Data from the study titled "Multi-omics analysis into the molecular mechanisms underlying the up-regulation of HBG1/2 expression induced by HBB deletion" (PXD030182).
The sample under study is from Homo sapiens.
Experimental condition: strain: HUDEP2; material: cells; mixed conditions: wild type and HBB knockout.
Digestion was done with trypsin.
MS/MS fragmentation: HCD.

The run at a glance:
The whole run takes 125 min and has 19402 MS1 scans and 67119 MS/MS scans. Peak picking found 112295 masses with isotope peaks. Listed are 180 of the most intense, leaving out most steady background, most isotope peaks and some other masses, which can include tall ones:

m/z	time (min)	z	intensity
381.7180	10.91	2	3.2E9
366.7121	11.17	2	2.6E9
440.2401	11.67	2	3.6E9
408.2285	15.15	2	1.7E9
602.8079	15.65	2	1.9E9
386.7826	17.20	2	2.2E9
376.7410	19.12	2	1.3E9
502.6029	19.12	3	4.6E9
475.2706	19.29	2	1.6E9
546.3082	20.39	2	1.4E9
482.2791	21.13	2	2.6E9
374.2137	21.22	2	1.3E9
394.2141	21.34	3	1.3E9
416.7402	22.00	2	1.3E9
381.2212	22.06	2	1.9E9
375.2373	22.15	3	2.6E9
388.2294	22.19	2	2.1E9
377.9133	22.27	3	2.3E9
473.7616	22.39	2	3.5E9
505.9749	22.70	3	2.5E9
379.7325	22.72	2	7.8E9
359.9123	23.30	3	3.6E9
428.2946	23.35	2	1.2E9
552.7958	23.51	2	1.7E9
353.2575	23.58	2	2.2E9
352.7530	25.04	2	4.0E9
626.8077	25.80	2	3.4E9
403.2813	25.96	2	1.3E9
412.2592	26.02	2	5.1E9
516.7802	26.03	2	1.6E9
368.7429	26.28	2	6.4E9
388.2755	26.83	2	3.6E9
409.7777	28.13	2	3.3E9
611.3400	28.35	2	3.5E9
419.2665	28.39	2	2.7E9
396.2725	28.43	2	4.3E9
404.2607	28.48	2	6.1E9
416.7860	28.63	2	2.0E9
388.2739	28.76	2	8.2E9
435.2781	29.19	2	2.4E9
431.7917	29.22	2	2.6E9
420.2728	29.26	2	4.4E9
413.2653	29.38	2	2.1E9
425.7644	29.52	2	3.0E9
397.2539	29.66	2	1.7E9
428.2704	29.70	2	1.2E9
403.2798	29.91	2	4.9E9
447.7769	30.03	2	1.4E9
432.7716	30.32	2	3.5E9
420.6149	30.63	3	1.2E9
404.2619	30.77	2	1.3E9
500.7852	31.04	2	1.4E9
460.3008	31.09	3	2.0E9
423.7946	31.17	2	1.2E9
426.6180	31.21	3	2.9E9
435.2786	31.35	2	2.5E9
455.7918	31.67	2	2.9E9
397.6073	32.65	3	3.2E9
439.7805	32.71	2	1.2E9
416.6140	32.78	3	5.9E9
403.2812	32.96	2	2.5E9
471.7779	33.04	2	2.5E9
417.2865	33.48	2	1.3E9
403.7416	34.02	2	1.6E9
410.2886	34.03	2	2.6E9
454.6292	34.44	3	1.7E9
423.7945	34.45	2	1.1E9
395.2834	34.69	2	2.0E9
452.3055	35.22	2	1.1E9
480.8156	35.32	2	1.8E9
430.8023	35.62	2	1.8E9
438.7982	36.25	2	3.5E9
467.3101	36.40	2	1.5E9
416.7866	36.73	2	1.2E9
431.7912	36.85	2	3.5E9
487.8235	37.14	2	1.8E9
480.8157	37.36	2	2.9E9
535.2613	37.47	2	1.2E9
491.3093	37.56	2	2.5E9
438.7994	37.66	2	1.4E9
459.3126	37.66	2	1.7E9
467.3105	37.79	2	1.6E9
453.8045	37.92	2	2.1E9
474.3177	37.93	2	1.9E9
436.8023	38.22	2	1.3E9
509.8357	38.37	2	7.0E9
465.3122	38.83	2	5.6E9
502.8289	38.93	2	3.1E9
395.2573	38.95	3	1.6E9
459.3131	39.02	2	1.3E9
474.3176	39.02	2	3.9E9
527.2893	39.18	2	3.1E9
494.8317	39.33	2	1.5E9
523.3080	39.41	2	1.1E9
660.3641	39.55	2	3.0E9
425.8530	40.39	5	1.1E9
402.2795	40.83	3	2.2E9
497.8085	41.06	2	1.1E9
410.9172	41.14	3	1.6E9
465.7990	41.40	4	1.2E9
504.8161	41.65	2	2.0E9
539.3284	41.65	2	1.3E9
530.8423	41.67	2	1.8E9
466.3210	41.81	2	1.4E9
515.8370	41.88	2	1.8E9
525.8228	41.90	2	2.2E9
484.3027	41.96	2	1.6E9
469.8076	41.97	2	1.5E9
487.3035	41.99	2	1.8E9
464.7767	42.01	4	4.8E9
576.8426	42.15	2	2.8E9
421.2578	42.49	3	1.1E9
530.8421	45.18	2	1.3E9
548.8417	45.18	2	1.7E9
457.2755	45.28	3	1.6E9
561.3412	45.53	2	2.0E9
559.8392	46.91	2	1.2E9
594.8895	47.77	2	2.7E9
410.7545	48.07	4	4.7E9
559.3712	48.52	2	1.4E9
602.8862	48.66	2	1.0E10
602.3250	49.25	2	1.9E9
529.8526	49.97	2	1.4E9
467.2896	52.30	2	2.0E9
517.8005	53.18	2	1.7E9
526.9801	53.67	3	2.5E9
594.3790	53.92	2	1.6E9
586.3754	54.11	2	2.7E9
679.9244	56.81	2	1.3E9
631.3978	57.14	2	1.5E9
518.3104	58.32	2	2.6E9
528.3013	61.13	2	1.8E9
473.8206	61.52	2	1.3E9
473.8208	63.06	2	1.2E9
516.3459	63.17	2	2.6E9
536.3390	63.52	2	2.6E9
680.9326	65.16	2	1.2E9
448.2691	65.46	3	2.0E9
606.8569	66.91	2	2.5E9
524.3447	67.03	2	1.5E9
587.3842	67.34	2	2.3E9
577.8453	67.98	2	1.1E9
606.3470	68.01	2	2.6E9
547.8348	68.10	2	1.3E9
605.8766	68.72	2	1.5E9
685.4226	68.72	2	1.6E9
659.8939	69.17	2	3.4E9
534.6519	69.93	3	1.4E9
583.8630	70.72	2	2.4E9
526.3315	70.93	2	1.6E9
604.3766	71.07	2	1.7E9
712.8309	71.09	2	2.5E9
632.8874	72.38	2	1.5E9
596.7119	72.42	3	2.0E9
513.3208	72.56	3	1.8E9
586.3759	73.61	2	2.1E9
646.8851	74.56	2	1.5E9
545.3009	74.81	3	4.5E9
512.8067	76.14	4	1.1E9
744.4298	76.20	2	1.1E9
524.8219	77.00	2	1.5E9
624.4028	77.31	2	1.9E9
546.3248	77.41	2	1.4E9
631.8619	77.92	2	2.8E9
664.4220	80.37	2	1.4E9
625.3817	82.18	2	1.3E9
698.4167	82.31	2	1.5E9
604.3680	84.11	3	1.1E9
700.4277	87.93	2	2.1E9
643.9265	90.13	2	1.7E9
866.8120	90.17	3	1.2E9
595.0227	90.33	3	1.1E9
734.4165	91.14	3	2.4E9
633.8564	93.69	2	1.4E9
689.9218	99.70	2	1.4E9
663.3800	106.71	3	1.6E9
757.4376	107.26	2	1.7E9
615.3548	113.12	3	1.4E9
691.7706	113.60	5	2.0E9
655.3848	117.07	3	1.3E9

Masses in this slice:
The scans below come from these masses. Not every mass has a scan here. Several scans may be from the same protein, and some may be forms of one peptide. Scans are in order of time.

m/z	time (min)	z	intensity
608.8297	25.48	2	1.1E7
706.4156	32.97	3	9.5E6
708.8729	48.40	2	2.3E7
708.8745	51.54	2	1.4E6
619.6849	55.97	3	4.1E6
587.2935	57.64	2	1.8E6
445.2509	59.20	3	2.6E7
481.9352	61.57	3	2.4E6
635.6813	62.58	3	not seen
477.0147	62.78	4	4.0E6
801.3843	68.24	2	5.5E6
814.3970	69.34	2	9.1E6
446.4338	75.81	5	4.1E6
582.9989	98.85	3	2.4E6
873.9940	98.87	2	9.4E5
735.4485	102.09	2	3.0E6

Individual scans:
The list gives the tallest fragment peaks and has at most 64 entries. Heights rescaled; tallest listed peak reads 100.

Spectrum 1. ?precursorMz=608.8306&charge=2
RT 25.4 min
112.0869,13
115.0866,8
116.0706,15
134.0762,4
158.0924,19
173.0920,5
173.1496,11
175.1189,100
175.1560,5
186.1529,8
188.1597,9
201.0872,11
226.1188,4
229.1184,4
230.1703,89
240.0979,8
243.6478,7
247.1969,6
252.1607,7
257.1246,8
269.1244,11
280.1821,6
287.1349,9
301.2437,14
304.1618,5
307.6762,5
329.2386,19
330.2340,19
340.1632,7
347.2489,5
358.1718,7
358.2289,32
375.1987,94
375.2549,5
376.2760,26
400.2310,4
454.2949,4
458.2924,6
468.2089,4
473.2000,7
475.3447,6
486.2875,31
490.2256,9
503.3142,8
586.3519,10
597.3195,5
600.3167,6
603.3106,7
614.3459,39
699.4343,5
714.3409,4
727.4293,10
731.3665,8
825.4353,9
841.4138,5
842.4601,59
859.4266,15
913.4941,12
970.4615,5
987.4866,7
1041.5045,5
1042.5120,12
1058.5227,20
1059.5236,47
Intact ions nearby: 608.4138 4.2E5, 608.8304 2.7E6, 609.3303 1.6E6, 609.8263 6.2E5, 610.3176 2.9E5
Matched peaks: y1 (175.1189), y2 (304.1618), y3 (375.1987), y4 (490.2256), y5 (603.3106), y6 (731.3665), y7 (859.4266), b1 (358.2289), b2 (486.2875), b3 (614.3459), b4 (727.4293), b5 (842.4601), b6 (913.4941), y1-NH3 (158.0924), y2-NH3 (287.1349), y3-NH3 (358.1718), y4-NH3 (473.2000), y6-NH3 (714.3409), y7-H2O (841.4138), b3-NH3 (597.3195), b5-NH3 (825.4353), a1 (330.2340), a2 (458.2924), a3 (586.3519), a4 (699.4343), parent-NH3^2 (600.3167), int(AE-CO) (173.0920), int(AE) (201.0872), int(LD) (229.1184), int(QQ) (257.1246), Imm-R-NH3 (112.0869), whole tag (230.1703)
Peptide matches:
  [TMT6plex]-QQQLDAER (prob. 0.99)
From: Gem-associated protein 8 (GEMIN8, Q9NWZ8)

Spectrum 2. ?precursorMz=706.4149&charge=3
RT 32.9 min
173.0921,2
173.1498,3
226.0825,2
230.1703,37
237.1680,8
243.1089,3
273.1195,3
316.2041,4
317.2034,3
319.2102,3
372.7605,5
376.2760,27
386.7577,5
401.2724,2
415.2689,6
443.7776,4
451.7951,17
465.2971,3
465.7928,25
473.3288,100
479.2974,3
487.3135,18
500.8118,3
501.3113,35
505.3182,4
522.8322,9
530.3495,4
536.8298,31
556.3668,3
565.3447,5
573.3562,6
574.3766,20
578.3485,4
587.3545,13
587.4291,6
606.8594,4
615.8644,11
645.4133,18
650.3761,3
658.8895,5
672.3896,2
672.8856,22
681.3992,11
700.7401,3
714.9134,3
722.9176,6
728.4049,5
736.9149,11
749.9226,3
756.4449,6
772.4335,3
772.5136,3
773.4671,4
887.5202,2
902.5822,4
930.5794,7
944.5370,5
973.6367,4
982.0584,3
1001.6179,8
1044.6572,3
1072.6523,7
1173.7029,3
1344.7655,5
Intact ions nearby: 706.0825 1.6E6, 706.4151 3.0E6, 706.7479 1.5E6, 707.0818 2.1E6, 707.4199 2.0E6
Matched peaks: y1 (376.2760), y2 (473.3288), y2^2 (237.1680), y3 (574.3766), y4 (645.4133), y5 (773.4671), y6 (887.5202), y7 (944.5370), b1 (587.4291), b3 (772.5136), b3^2 (386.7577), b4^2 (415.2689), b5 (930.5794), b5^2 (465.7928), b6 (1001.6179), b6^2 (501.3113), b7 (1072.6523), b7^2 (536.8298), b8 (1173.7029), b8^2 (587.3545), b9^2 (615.8644), b10 (1344.7655), b10^2 (672.8856), b11^2 (736.9149), b12^2 (772.4335), y3-H2O (556.3668), y5-NH3 (756.4449), b8-H2O^2 (578.3485), b9-H2O^2 (606.8594), b11-NH3^2 (728.4049), a5 (902.5822), a7 (1044.6572), parent-NH3^3 (700.7401), int(TA) (173.0921), int(NQ) (243.1089), int(TGN) (273.1195), whole tag (230.1703)
Peptide matches:
  [TMT6plex]-K[TMT6plex]GQGTAATGNQATPK[TMT6plex] (prob. 0.99)
From: FK506-binding protein 15 (FKBP15, Q5T1M5)

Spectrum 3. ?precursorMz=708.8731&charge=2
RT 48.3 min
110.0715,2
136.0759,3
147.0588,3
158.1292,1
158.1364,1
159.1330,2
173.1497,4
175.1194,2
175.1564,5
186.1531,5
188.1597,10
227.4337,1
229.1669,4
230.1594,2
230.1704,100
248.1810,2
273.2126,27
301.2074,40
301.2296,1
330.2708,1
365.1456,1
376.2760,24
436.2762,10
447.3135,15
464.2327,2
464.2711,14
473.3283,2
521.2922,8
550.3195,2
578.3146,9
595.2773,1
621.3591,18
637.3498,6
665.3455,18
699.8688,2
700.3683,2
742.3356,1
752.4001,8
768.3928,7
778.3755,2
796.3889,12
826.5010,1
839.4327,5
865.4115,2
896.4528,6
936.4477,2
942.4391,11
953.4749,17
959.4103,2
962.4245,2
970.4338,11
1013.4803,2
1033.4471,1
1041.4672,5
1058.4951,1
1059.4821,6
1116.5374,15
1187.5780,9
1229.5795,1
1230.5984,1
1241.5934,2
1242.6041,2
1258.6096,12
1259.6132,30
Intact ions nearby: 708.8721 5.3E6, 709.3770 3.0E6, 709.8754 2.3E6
Matched peaks: y1 (376.2760), y2 (447.3135), y3 (621.3591), y4 (752.4001), y5 (839.4327), y6 (896.4528), y7 (953.4749), y8 (1116.5374), b1 (301.2074), b2 (464.2711), b3 (521.2922), b4 (578.3146), b5 (665.3455), b6 (796.3889), b7 (970.4338), b8 (1041.4672), y7-NH3 (936.4477), b6-H2O (778.3755), a1 (273.2126), a2 (436.2762), a4 (550.3195), a5 (637.3498), a6 (768.3928), a7 (942.4391), a8 (1013.4803), parent-H2O^2 (699.8688), int(YGGS) (365.1456), Imm-Y (136.0759), whole tag (230.1704), parent-H2O^2+i (700.3683)
Peptide matches:
  [+229.1629]-AYGGSMC[+71.0371]AK[+229.1629] (prob. 0.90)
From: Large ribosomal subunit protein eL34 (RPL34, P49207)

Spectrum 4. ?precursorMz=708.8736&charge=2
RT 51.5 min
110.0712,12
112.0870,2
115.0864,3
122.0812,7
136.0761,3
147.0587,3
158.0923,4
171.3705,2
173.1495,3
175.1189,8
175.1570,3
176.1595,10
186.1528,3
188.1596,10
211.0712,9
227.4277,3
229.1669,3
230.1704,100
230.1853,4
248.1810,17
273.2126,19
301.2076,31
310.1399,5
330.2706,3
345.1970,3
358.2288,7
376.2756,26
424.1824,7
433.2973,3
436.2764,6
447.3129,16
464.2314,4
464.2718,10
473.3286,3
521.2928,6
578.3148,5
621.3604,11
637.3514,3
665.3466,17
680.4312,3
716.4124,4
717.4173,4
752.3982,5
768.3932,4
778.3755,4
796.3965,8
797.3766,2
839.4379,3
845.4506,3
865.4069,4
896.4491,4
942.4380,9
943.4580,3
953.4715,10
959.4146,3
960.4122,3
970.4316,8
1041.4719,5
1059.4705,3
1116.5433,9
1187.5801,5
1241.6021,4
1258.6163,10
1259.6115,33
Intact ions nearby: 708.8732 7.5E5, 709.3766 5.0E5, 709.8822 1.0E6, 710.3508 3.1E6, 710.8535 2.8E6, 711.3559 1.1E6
Same precursor as scan 3, but 3 min later. Recurring here: that scan's y1, y2, y3, y4, y5, y6, y7 and y8.
Matched peaks: y1 (376.2756), y2 (447.3129), y3 (621.3604), y4 (752.3982), y5 (839.4379), y6 (896.4491), y7 (953.4715), y8 (1116.5433), b1 (301.2076), b2 (464.2718), b3 (521.2928), b4 (578.3148), b5 (665.3466), b7 (970.4316), b8 (1041.4719), b6-H2O (778.3755), a1 (273.2126), a2 (436.2764), a5 (637.3514), a7 (942.4380), Imm-Y (136.0761), whole tag (230.1704)
Peptide matches:
  [+229.1629]-AYGGSMC[+71.0371]AK[+229.1629] (prob. 0.90)
From: Large ribosomal subunit protein eL34 (RPL34, P49207)

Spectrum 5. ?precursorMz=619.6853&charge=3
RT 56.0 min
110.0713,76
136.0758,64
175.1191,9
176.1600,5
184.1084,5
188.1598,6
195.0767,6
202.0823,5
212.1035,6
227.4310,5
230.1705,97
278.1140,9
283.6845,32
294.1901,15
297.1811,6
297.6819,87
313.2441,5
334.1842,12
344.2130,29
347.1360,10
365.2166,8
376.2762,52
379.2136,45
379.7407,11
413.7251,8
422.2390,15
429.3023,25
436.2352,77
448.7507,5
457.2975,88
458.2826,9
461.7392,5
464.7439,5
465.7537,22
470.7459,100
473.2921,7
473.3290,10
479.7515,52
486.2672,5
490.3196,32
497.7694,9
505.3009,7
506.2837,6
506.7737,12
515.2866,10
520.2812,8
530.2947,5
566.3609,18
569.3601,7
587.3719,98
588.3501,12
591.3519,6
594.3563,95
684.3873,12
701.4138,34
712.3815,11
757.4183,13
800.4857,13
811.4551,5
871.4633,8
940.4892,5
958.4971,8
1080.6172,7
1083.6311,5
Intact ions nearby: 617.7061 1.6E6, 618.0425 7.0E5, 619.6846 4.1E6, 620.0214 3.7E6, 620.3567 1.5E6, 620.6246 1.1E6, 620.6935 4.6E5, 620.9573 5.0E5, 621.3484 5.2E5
Matched peaks: y1 (376.2762), y2 (490.3196), y3 (587.3719), y3^2 (294.1901), y4 (701.4138), y5 (800.4857), b1 (344.2130), b2 (457.2975), b3 (594.3563), b3^2 (297.6819), b4 (757.4183), b4^2 (379.2136), b5 (871.4633), b5^2 (436.2352), b6 (958.4971), b6^2 (479.7515), y2-NH3 (473.2921), y3-H2O (569.3601), y4-NH3 (684.3873), b6-H2O (940.4892), b6-H2O^2 (470.7459), b7-H2O^2 (520.2812), a2 (429.3023), a3 (566.3609), int(NP-CO) (184.1084), int(NS) (202.0823), int(NP) (212.1035), int(YN) (278.1140), Imm-H (110.0713), Imm-Y (136.0758), whole tag (230.1705)
Peptide matches:
  [TMT6plex]-NIHYNSVVNPNK[TMT6plex] (prob. 0.99)
From: OTU domain-containing protein 5 (OTUD5, Q96G74)

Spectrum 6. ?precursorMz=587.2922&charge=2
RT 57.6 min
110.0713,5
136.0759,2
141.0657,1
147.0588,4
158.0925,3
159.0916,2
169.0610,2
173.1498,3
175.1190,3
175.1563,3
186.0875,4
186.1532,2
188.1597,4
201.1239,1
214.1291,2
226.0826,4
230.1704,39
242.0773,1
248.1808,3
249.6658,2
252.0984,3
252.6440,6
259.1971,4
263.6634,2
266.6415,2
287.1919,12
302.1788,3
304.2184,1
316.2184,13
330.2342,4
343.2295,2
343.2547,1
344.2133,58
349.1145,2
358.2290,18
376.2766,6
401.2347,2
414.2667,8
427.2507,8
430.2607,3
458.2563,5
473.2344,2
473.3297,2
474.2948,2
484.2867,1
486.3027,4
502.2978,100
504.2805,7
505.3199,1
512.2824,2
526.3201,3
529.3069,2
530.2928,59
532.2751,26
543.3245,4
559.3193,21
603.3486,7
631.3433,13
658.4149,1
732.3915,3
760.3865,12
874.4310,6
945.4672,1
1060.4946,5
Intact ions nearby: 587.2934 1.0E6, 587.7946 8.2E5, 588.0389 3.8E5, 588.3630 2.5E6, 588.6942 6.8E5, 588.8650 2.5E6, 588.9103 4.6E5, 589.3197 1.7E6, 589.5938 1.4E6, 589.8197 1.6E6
Matched peaks: no assignments
Peptide matches: unknown

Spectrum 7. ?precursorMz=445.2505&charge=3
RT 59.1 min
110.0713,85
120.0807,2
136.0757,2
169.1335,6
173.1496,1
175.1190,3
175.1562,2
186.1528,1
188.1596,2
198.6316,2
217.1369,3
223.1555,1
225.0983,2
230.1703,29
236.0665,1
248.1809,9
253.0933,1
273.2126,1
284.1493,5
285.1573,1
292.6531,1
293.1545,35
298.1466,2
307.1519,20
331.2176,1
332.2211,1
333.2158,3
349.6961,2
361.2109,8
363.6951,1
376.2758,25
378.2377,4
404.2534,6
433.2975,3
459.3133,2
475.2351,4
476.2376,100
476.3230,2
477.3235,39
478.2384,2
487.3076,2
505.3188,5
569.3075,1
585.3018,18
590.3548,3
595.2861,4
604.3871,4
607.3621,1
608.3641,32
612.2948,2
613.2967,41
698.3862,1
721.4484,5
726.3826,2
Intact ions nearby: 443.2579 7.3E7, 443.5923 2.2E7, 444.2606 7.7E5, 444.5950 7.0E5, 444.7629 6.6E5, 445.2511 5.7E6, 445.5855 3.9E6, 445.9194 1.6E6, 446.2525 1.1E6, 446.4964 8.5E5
Matched peaks: y1 (376.2758), y2 (477.3235), y3 (608.3641), y4 (721.4484), b1 (361.2109), b2 (476.2376), b3 (613.2967), b3^2 (307.1519), b4 (726.3826), b4^2 (363.6951), y2-H2O (459.3133), y3-H2O (590.3548), b3-H2O (595.2861), b3-H2O^2 (298.1466), a1 (333.2158), a3 (585.3018), a4 (698.3862), int(DH-CO) (225.0983), int(DH) (253.0933), Imm-H (110.0713), whole tag (230.1703)
Peptide matches:
  [TMT6plex]-MDHLMTK[TMT6plex] (prob. 0.99)
From: FK506-binding protein 15 (FKBP15, Q5T1M5)

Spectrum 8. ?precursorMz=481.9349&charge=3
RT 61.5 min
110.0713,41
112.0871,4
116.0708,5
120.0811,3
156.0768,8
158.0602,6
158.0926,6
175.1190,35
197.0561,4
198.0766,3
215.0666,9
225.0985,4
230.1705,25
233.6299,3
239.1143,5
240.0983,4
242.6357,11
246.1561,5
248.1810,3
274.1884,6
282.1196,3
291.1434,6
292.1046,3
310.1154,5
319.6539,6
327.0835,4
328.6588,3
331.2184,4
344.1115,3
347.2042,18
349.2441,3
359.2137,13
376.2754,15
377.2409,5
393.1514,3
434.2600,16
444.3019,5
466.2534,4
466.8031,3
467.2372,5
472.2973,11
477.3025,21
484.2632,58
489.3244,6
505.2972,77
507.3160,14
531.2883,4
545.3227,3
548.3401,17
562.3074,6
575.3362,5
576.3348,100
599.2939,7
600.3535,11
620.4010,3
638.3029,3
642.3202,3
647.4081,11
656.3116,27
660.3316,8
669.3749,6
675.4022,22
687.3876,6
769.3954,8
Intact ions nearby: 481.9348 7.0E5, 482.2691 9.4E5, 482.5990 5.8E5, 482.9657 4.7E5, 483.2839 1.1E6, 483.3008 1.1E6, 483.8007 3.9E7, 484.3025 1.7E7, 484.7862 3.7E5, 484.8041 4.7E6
Matched peaks: y1 (175.1190), y2 (246.1561), y3 (347.2042), y4 (484.2632), y4^2 (242.6357), y5 (599.2939), y6 (656.3116), y6^2 (328.6588), y7 (769.3954), b1 (377.2409), b2 (434.2600), b3 (505.2972), b4 (576.3348), b5 (675.4022), y1-NH3 (158.0926), y4-H2O (466.2534), y4-NH3 (467.2372), y4-H2O^2 (233.6299), y5-H2O^2 (291.1434), y6-H2O (638.3029), y6-H2O^2 (319.6539), a1 (349.2441), a3 (477.3025), a4 (548.3401), a5 (647.4081), int(HT) (239.1143), int(GN[Deamidated]H) (310.1154), Imm-H (110.0713), Imm-R-NH3 (112.0871), Imm-F (120.0811), whole tag (230.1705)
Peptide matches:
  [TMT6plex]-FGAAVLGN[Deamidated]HTAR (prob. 0.99)
From: FK506-binding protein 15 (FKBP15, Q5T1M5)

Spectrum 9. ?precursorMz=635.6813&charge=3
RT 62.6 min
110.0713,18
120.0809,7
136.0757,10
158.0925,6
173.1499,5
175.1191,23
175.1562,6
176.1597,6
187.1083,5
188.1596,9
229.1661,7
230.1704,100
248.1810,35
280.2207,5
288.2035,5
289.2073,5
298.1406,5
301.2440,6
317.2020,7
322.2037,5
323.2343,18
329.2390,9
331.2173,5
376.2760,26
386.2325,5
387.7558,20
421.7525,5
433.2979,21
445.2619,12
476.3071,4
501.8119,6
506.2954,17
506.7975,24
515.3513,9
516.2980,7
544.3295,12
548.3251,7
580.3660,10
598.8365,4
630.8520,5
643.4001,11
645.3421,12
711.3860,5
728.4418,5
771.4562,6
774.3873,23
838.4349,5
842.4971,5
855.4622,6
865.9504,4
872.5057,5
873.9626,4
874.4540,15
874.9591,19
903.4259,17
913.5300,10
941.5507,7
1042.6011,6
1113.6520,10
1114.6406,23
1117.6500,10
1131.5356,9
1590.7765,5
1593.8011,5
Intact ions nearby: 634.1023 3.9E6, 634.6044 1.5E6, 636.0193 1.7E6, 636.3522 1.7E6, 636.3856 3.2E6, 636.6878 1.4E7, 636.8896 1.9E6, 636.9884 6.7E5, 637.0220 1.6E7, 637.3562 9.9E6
Matched peaks: y1 (376.2760), y3^2 (323.2343), y4^2 (387.7558), y6^2 (501.8119), y8^2 (630.8520), b1 (317.2020), b2 (445.2619), b3 (516.2980), b4 (645.3421), b5 (774.3873), b6 (903.4259), b8 (1131.5356), y2-NH3 (515.3513), y5-NH3 (872.5057), y7-H2O (1113.6520), y7-NH3 (1114.6406), a1 (289.2073), whole tag (230.1704)
Peptide matches:
  [TMT6plex]-SQAEEEIDEIRK[TMT6plex] (prob. 0.99)
From: FK506-binding protein 15 (FKBP15, Q5T1M5)

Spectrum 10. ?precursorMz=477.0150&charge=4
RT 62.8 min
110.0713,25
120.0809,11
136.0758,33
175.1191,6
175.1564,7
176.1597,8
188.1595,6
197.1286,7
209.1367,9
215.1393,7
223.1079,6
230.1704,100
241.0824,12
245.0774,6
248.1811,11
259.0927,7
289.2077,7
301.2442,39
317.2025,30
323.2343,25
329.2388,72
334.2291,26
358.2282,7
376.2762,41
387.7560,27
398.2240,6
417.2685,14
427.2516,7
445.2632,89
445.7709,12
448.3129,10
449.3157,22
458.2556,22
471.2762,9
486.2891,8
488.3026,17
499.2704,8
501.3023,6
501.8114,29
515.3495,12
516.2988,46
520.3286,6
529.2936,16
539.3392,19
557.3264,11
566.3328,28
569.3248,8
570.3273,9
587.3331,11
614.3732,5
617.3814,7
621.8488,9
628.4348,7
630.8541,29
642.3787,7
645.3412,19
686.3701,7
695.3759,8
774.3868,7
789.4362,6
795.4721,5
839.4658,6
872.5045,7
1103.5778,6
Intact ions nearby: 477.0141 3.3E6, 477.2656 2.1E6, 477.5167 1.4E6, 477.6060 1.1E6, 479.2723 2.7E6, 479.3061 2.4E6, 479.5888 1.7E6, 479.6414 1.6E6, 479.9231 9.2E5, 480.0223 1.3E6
Same neutral mass as scan 9, at another charge and at about the same time. Shared peaks include scan 9's b3, b4, b5, y1, y3^2, y4^2, y6^2 and y8^2.
Matched peaks: y1 (376.2762), y3^2 (323.2343), y4^2 (387.7560), y6^2 (501.8114), y7^2 (566.3328), y8^2 (630.8541), y9^2 (695.3759), b1 (317.2025), b2 (445.2632), b3 (516.2988), b4 (645.3412), b5 (774.3868), y2-NH3 (515.3495), y3-NH3 (628.4348), y5-NH3 (872.5045), y7-H2O^2 (557.3264), y8-H2O^2 (621.8488), y9-H2O^2 (686.3701), b2-H2O (427.2516), b3-NH3 (499.2704), a1 (289.2077), a2 (417.2685), a3 (488.3026), int(EE-H2O) (241.0824), int(DE) (245.0774), int(EE) (259.0927), whole tag (230.1704)
Peptide matches:
  [TMT6plex]-SQAEEEIDEIRK[TMT6plex] (prob. 0.99)
From: FK506-binding protein 15 (FKBP15, Q5T1M5)

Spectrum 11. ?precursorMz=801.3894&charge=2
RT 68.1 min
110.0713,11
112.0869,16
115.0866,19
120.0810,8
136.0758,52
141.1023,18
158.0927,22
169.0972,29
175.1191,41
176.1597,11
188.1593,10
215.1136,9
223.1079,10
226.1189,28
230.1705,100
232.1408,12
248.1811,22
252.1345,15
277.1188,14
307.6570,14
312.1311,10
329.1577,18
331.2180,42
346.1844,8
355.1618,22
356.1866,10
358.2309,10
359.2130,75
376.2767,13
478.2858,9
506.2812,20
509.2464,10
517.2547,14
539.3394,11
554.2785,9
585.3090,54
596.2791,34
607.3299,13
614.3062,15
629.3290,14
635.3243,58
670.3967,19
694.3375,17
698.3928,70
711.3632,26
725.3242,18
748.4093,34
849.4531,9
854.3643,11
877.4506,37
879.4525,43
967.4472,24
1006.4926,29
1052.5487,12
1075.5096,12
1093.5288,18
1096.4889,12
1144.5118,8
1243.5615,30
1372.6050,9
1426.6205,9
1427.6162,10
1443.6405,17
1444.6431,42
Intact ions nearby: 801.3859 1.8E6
Matched peaks: y1 (175.1191), y2 (232.1408), y3 (346.1844), y4 (509.2464), y5 (596.2791), y6 (725.3242), y7 (854.3643), y8 (967.4472), y9 (1096.4889), y10 (1243.5615), b1 (359.2130), b2 (506.2812), b3 (635.3243), b4 (748.4093), b5 (877.4506), b6 (1006.4926), b7 (1093.5288), y1-NH3 (158.0927), y2-NH3 (215.1136), y3-NH3 (329.1577), b7-H2O (1075.5096), a1 (331.2180), a2 (478.2858), a3 (607.3299), a5 (849.4531), int(FE) (277.1188), Imm-R-NH3 (112.0869), Imm-F (120.0810), Imm-Y (136.0758), whole tag (230.1705)
Peptide matches:
  [TMT6plex]-EFELEESYNGR (prob. 0.99)
From: FK506-binding protein 15 (FKBP15, Q5T1M5)

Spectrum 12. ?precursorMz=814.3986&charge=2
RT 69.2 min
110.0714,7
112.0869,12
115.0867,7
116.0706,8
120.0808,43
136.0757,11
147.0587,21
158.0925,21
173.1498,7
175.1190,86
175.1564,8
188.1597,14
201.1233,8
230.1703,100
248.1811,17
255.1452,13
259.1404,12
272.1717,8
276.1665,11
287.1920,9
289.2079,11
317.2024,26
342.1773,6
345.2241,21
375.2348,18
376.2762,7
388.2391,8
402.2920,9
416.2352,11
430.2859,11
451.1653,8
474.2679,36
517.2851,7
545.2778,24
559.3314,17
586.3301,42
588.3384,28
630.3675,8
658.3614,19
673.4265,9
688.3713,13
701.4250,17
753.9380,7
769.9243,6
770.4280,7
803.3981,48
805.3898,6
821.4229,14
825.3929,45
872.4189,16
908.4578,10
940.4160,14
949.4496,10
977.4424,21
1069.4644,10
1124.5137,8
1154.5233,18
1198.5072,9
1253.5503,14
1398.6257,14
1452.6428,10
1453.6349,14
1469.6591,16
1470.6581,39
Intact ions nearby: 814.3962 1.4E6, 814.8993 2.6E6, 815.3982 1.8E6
Matched peaks: y1 (175.1190), y2 (276.1665), y3 (375.2348), y6 (825.3929), y7 (940.4160), y8 (1069.4644), y9 (1198.5072), b1 (317.2024), b2 (430.2859), b3 (559.3314), b4 (688.3713), b5 (803.3981), b6 (977.4424), b7 (1124.5137), b8 (1253.5503), y1-NH3 (158.0925), y2-NH3 (259.1404), a1 (289.2079), a2 (402.2920), a6 (949.4496), parent-H2O^2 (805.3898), int(C[+71.0371]FE) (451.1653), Imm-R-NH3 (112.0869), Imm-F (120.0808), whole tag (230.1703)
Peptide matches:
  [+229.1629]-SLEEDC[+71.0371]FEVTR (prob. 0.90)
From: Unconventional myosin-XIX (MYO19, Q96H55)

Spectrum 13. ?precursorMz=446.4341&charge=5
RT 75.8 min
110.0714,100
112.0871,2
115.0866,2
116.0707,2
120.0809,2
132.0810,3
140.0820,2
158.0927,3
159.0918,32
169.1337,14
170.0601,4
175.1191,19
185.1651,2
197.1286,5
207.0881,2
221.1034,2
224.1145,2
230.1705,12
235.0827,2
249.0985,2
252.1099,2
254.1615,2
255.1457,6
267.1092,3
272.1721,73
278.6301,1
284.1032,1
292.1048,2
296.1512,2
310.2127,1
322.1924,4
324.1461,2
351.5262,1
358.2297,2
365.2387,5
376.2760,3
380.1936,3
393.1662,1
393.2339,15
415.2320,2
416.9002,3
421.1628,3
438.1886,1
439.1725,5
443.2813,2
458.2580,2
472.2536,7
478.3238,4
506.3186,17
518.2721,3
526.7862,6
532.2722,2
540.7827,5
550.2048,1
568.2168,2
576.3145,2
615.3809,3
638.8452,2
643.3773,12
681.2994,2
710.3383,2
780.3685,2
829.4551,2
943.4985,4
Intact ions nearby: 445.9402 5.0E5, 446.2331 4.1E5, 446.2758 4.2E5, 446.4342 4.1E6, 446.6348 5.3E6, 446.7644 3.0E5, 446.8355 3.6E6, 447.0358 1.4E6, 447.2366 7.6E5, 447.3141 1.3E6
Matched peaks: y1 (175.1191), y2 (272.1721), y5 (710.3383), b1 (393.2339), b2 (506.3186), b3 (643.3773), b3^2 (322.1924), b4 (829.4551), b4^2 (415.2320), b5 (943.4985), b5^2 (472.2536), b6^2 (540.7827), b8^2 (638.8452), y1-NH3 (158.0927), y2-H2O (254.1615), y2-NH3 (255.1457), y4-NH3^2 (278.6301), b6-NH3^2 (532.2722), a1 (365.2387), a2 (478.3238), a3 (615.3809), int(PV-CO) (169.1337), int(PV) (197.1286), int(NH-CO) (224.1145), int(EH-H2O) (249.0985), int(NH) (252.1099), int(EH) (267.1092), int(HW-CO) (296.1512), int(PVL) (310.2127), int(HW) (324.1461), int(LEH) (380.1936), int(HWN) (438.1886), int(HWD) (439.1725), int(EHWD) (568.2168), int(PVLEH) (576.3145), Imm-H (110.0714), Imm-R-NH3 (112.0871), Imm-W (159.0918), whole tag (230.1705)
Peptide matches:
  [TMT6plex]-YIHWNHPVLEHWDPR (prob. 0.99)
From: Glycoprotein endo-alpha-1,2-mannosidase (MANEA, Q5SRI9)

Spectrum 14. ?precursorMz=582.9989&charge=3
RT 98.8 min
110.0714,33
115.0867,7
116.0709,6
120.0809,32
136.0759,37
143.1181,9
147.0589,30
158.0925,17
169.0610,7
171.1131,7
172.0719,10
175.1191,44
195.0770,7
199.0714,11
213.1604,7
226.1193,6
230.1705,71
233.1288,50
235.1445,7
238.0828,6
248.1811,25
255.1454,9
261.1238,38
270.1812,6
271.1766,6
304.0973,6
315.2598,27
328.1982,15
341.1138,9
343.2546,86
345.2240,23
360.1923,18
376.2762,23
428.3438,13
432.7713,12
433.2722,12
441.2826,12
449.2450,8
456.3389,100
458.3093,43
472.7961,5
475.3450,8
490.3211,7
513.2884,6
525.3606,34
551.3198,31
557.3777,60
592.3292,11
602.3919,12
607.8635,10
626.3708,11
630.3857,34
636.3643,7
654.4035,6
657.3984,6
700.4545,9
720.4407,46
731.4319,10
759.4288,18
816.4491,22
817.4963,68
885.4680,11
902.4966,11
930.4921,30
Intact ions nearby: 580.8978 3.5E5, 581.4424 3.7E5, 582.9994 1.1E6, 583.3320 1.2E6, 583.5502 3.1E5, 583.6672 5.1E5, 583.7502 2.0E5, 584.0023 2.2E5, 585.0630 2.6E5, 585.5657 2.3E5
Matched peaks: y1 (175.1191), y3 (345.2240), y4 (458.3093), y5 (557.3777), y6 (720.4407), y7 (817.4963), b1 (343.2546), b2 (456.3389), b3 (630.3857), b4 (759.4288), b5 (816.4491), b6 (930.4921), y1-NH3 (158.0925), y2-NH3 (271.1766), y3-NH3 (328.1982), y4-NH3 (441.2826), a1 (315.2598), a2 (428.3438), a3 (602.3919), a4 (731.4319), a6 (902.4966), int(LG-CO) (143.1181), int(LG) (171.1131), int(GN) (172.0719), int(VL) (213.1604), int(PY-CO) (233.1288), int(PY) (261.1238), int(VLG) (270.1812), int(C[+71.0371]E) (304.0973), int(PYV) (360.1923), Imm-Y (136.0759), whole tag (230.1705)
Peptide matches:
  [+229.1629]-LIC[+71.0371]EGNPYVLGIR (prob. 0.90)
From: Pyridine nucleotide-disulfide oxidoreductase domain-containing protein 1 (PYROXD1, Q8WU10)

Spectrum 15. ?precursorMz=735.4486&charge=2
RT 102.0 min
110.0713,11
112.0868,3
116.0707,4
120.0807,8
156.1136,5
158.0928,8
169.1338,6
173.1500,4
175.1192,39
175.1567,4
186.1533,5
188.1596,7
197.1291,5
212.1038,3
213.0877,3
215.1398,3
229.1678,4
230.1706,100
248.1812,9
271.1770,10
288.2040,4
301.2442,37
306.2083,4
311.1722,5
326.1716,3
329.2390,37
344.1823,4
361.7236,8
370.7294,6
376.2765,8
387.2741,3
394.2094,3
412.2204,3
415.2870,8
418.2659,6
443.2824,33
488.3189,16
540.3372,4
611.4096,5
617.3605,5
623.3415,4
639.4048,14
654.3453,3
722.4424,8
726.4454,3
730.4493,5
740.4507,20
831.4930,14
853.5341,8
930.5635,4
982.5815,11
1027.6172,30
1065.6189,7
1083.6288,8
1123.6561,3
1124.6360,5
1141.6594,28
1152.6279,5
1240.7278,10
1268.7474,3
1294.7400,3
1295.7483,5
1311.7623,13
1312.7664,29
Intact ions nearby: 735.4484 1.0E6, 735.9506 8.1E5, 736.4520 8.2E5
Matched peaks: y1 (175.1192), y2 (288.2040), y3 (387.2741), y4 (488.3189), y5 (617.3605), y6 (730.4493), y7 (831.4930), y8 (930.5635), y9 (1027.6172), y10 (1141.6594), b1 (329.2390), b2 (443.2824), b3 (540.3372), b4 (639.4048), b5 (740.4507), b6 (853.5341), b7 (982.5815), b8 (1083.6288), y1-NH3 (158.0928), y2-NH3 (271.1770), y10-H2O (1123.6561), y10-NH3 (1124.6360), b5-H2O (722.4424), b8-H2O (1065.6189), a1 (301.2442), a2 (415.2870), a4 (611.4096), parent-H2O^2 (726.4454), int(PV-CO) (169.1338), int(PV) (197.1291), int(NP) (212.1038), int(TL) (215.1398), int(NPV) (311.1722), int(TLE-H2O) (326.1716), int(TLE) (344.1823), int(NPVT) (412.2204), Imm-R-NH3 (112.0868), whole tag (230.1706)
Peptide matches:
  [TMT6plex]-VNPVTLETVLR (prob. 0.99)
From: Unconventional myosin-XIX (MYO19, Q96H55)

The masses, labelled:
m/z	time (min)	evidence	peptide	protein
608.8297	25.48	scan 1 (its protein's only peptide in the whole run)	[TMT6plex]-QQQLDAER	GEMIN8 (rests on one peptide)
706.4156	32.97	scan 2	[TMT6plex]-K[TMT6plex]GQGTAATGNQATPK[TMT6plex]	FKBP15
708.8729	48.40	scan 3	[+229.1629]-AYGGSMC[+71.0371]AK[+229.1629]	RPL34
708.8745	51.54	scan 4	[+229.1629]-AYGGSMC[+71.0371]AK[+229.1629]	RPL34
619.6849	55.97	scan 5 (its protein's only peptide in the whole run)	[TMT6plex]-NIHYNSVVNPNK[TMT6plex]	OTUD5 (rests on one peptide)
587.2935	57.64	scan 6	unassigned	-
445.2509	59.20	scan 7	[TMT6plex]-MDHLMTK[TMT6plex]	FKBP15
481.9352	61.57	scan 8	[TMT6plex]-FGAAVLGN[Deamidated]HTAR	FKBP15
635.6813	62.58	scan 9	[TMT6plex]-SQAEEEIDEIRK[TMT6plex]	FKBP15
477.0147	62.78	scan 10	[TMT6plex]-SQAEEEIDEIRK[TMT6plex]	FKBP15
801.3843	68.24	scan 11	[TMT6plex]-EFELEESYNGR	FKBP15
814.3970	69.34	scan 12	[+229.1629]-SLEEDC[+71.0371]FEVTR	MYO19
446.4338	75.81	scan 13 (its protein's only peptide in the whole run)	[TMT6plex]-YIHWNHPVLEHWDPR	MANEA (rests on one peptide)
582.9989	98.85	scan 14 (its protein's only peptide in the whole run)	[+229.1629]-LIC[+71.0371]EGNPYVLGIR	PYROXD1 (rests on one peptide)
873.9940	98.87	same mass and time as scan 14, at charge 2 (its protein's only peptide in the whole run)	[+229.1629]-LIC[+71.0371]EGNPYVLGIR	PYROXD1 (rests on one peptide)
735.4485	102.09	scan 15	[TMT6plex]-VNPVTLETVLR	MYO19

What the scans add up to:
- Scans 2, 7, 8, 9, 10 and 11: 5 peptides of FK506-binding protein 15 (FKBP15, Q5T1M5). These scans cover residues 49-63, 96-107, 530-536, 755-766 and 901-911 of its 1219 residues.
- Scans 12 and 15: 2 peptides of Unconventional myosin-XIX (MYO19, Q96H55). These scans cover residues 43-53 and 270-280 of its 970 residues.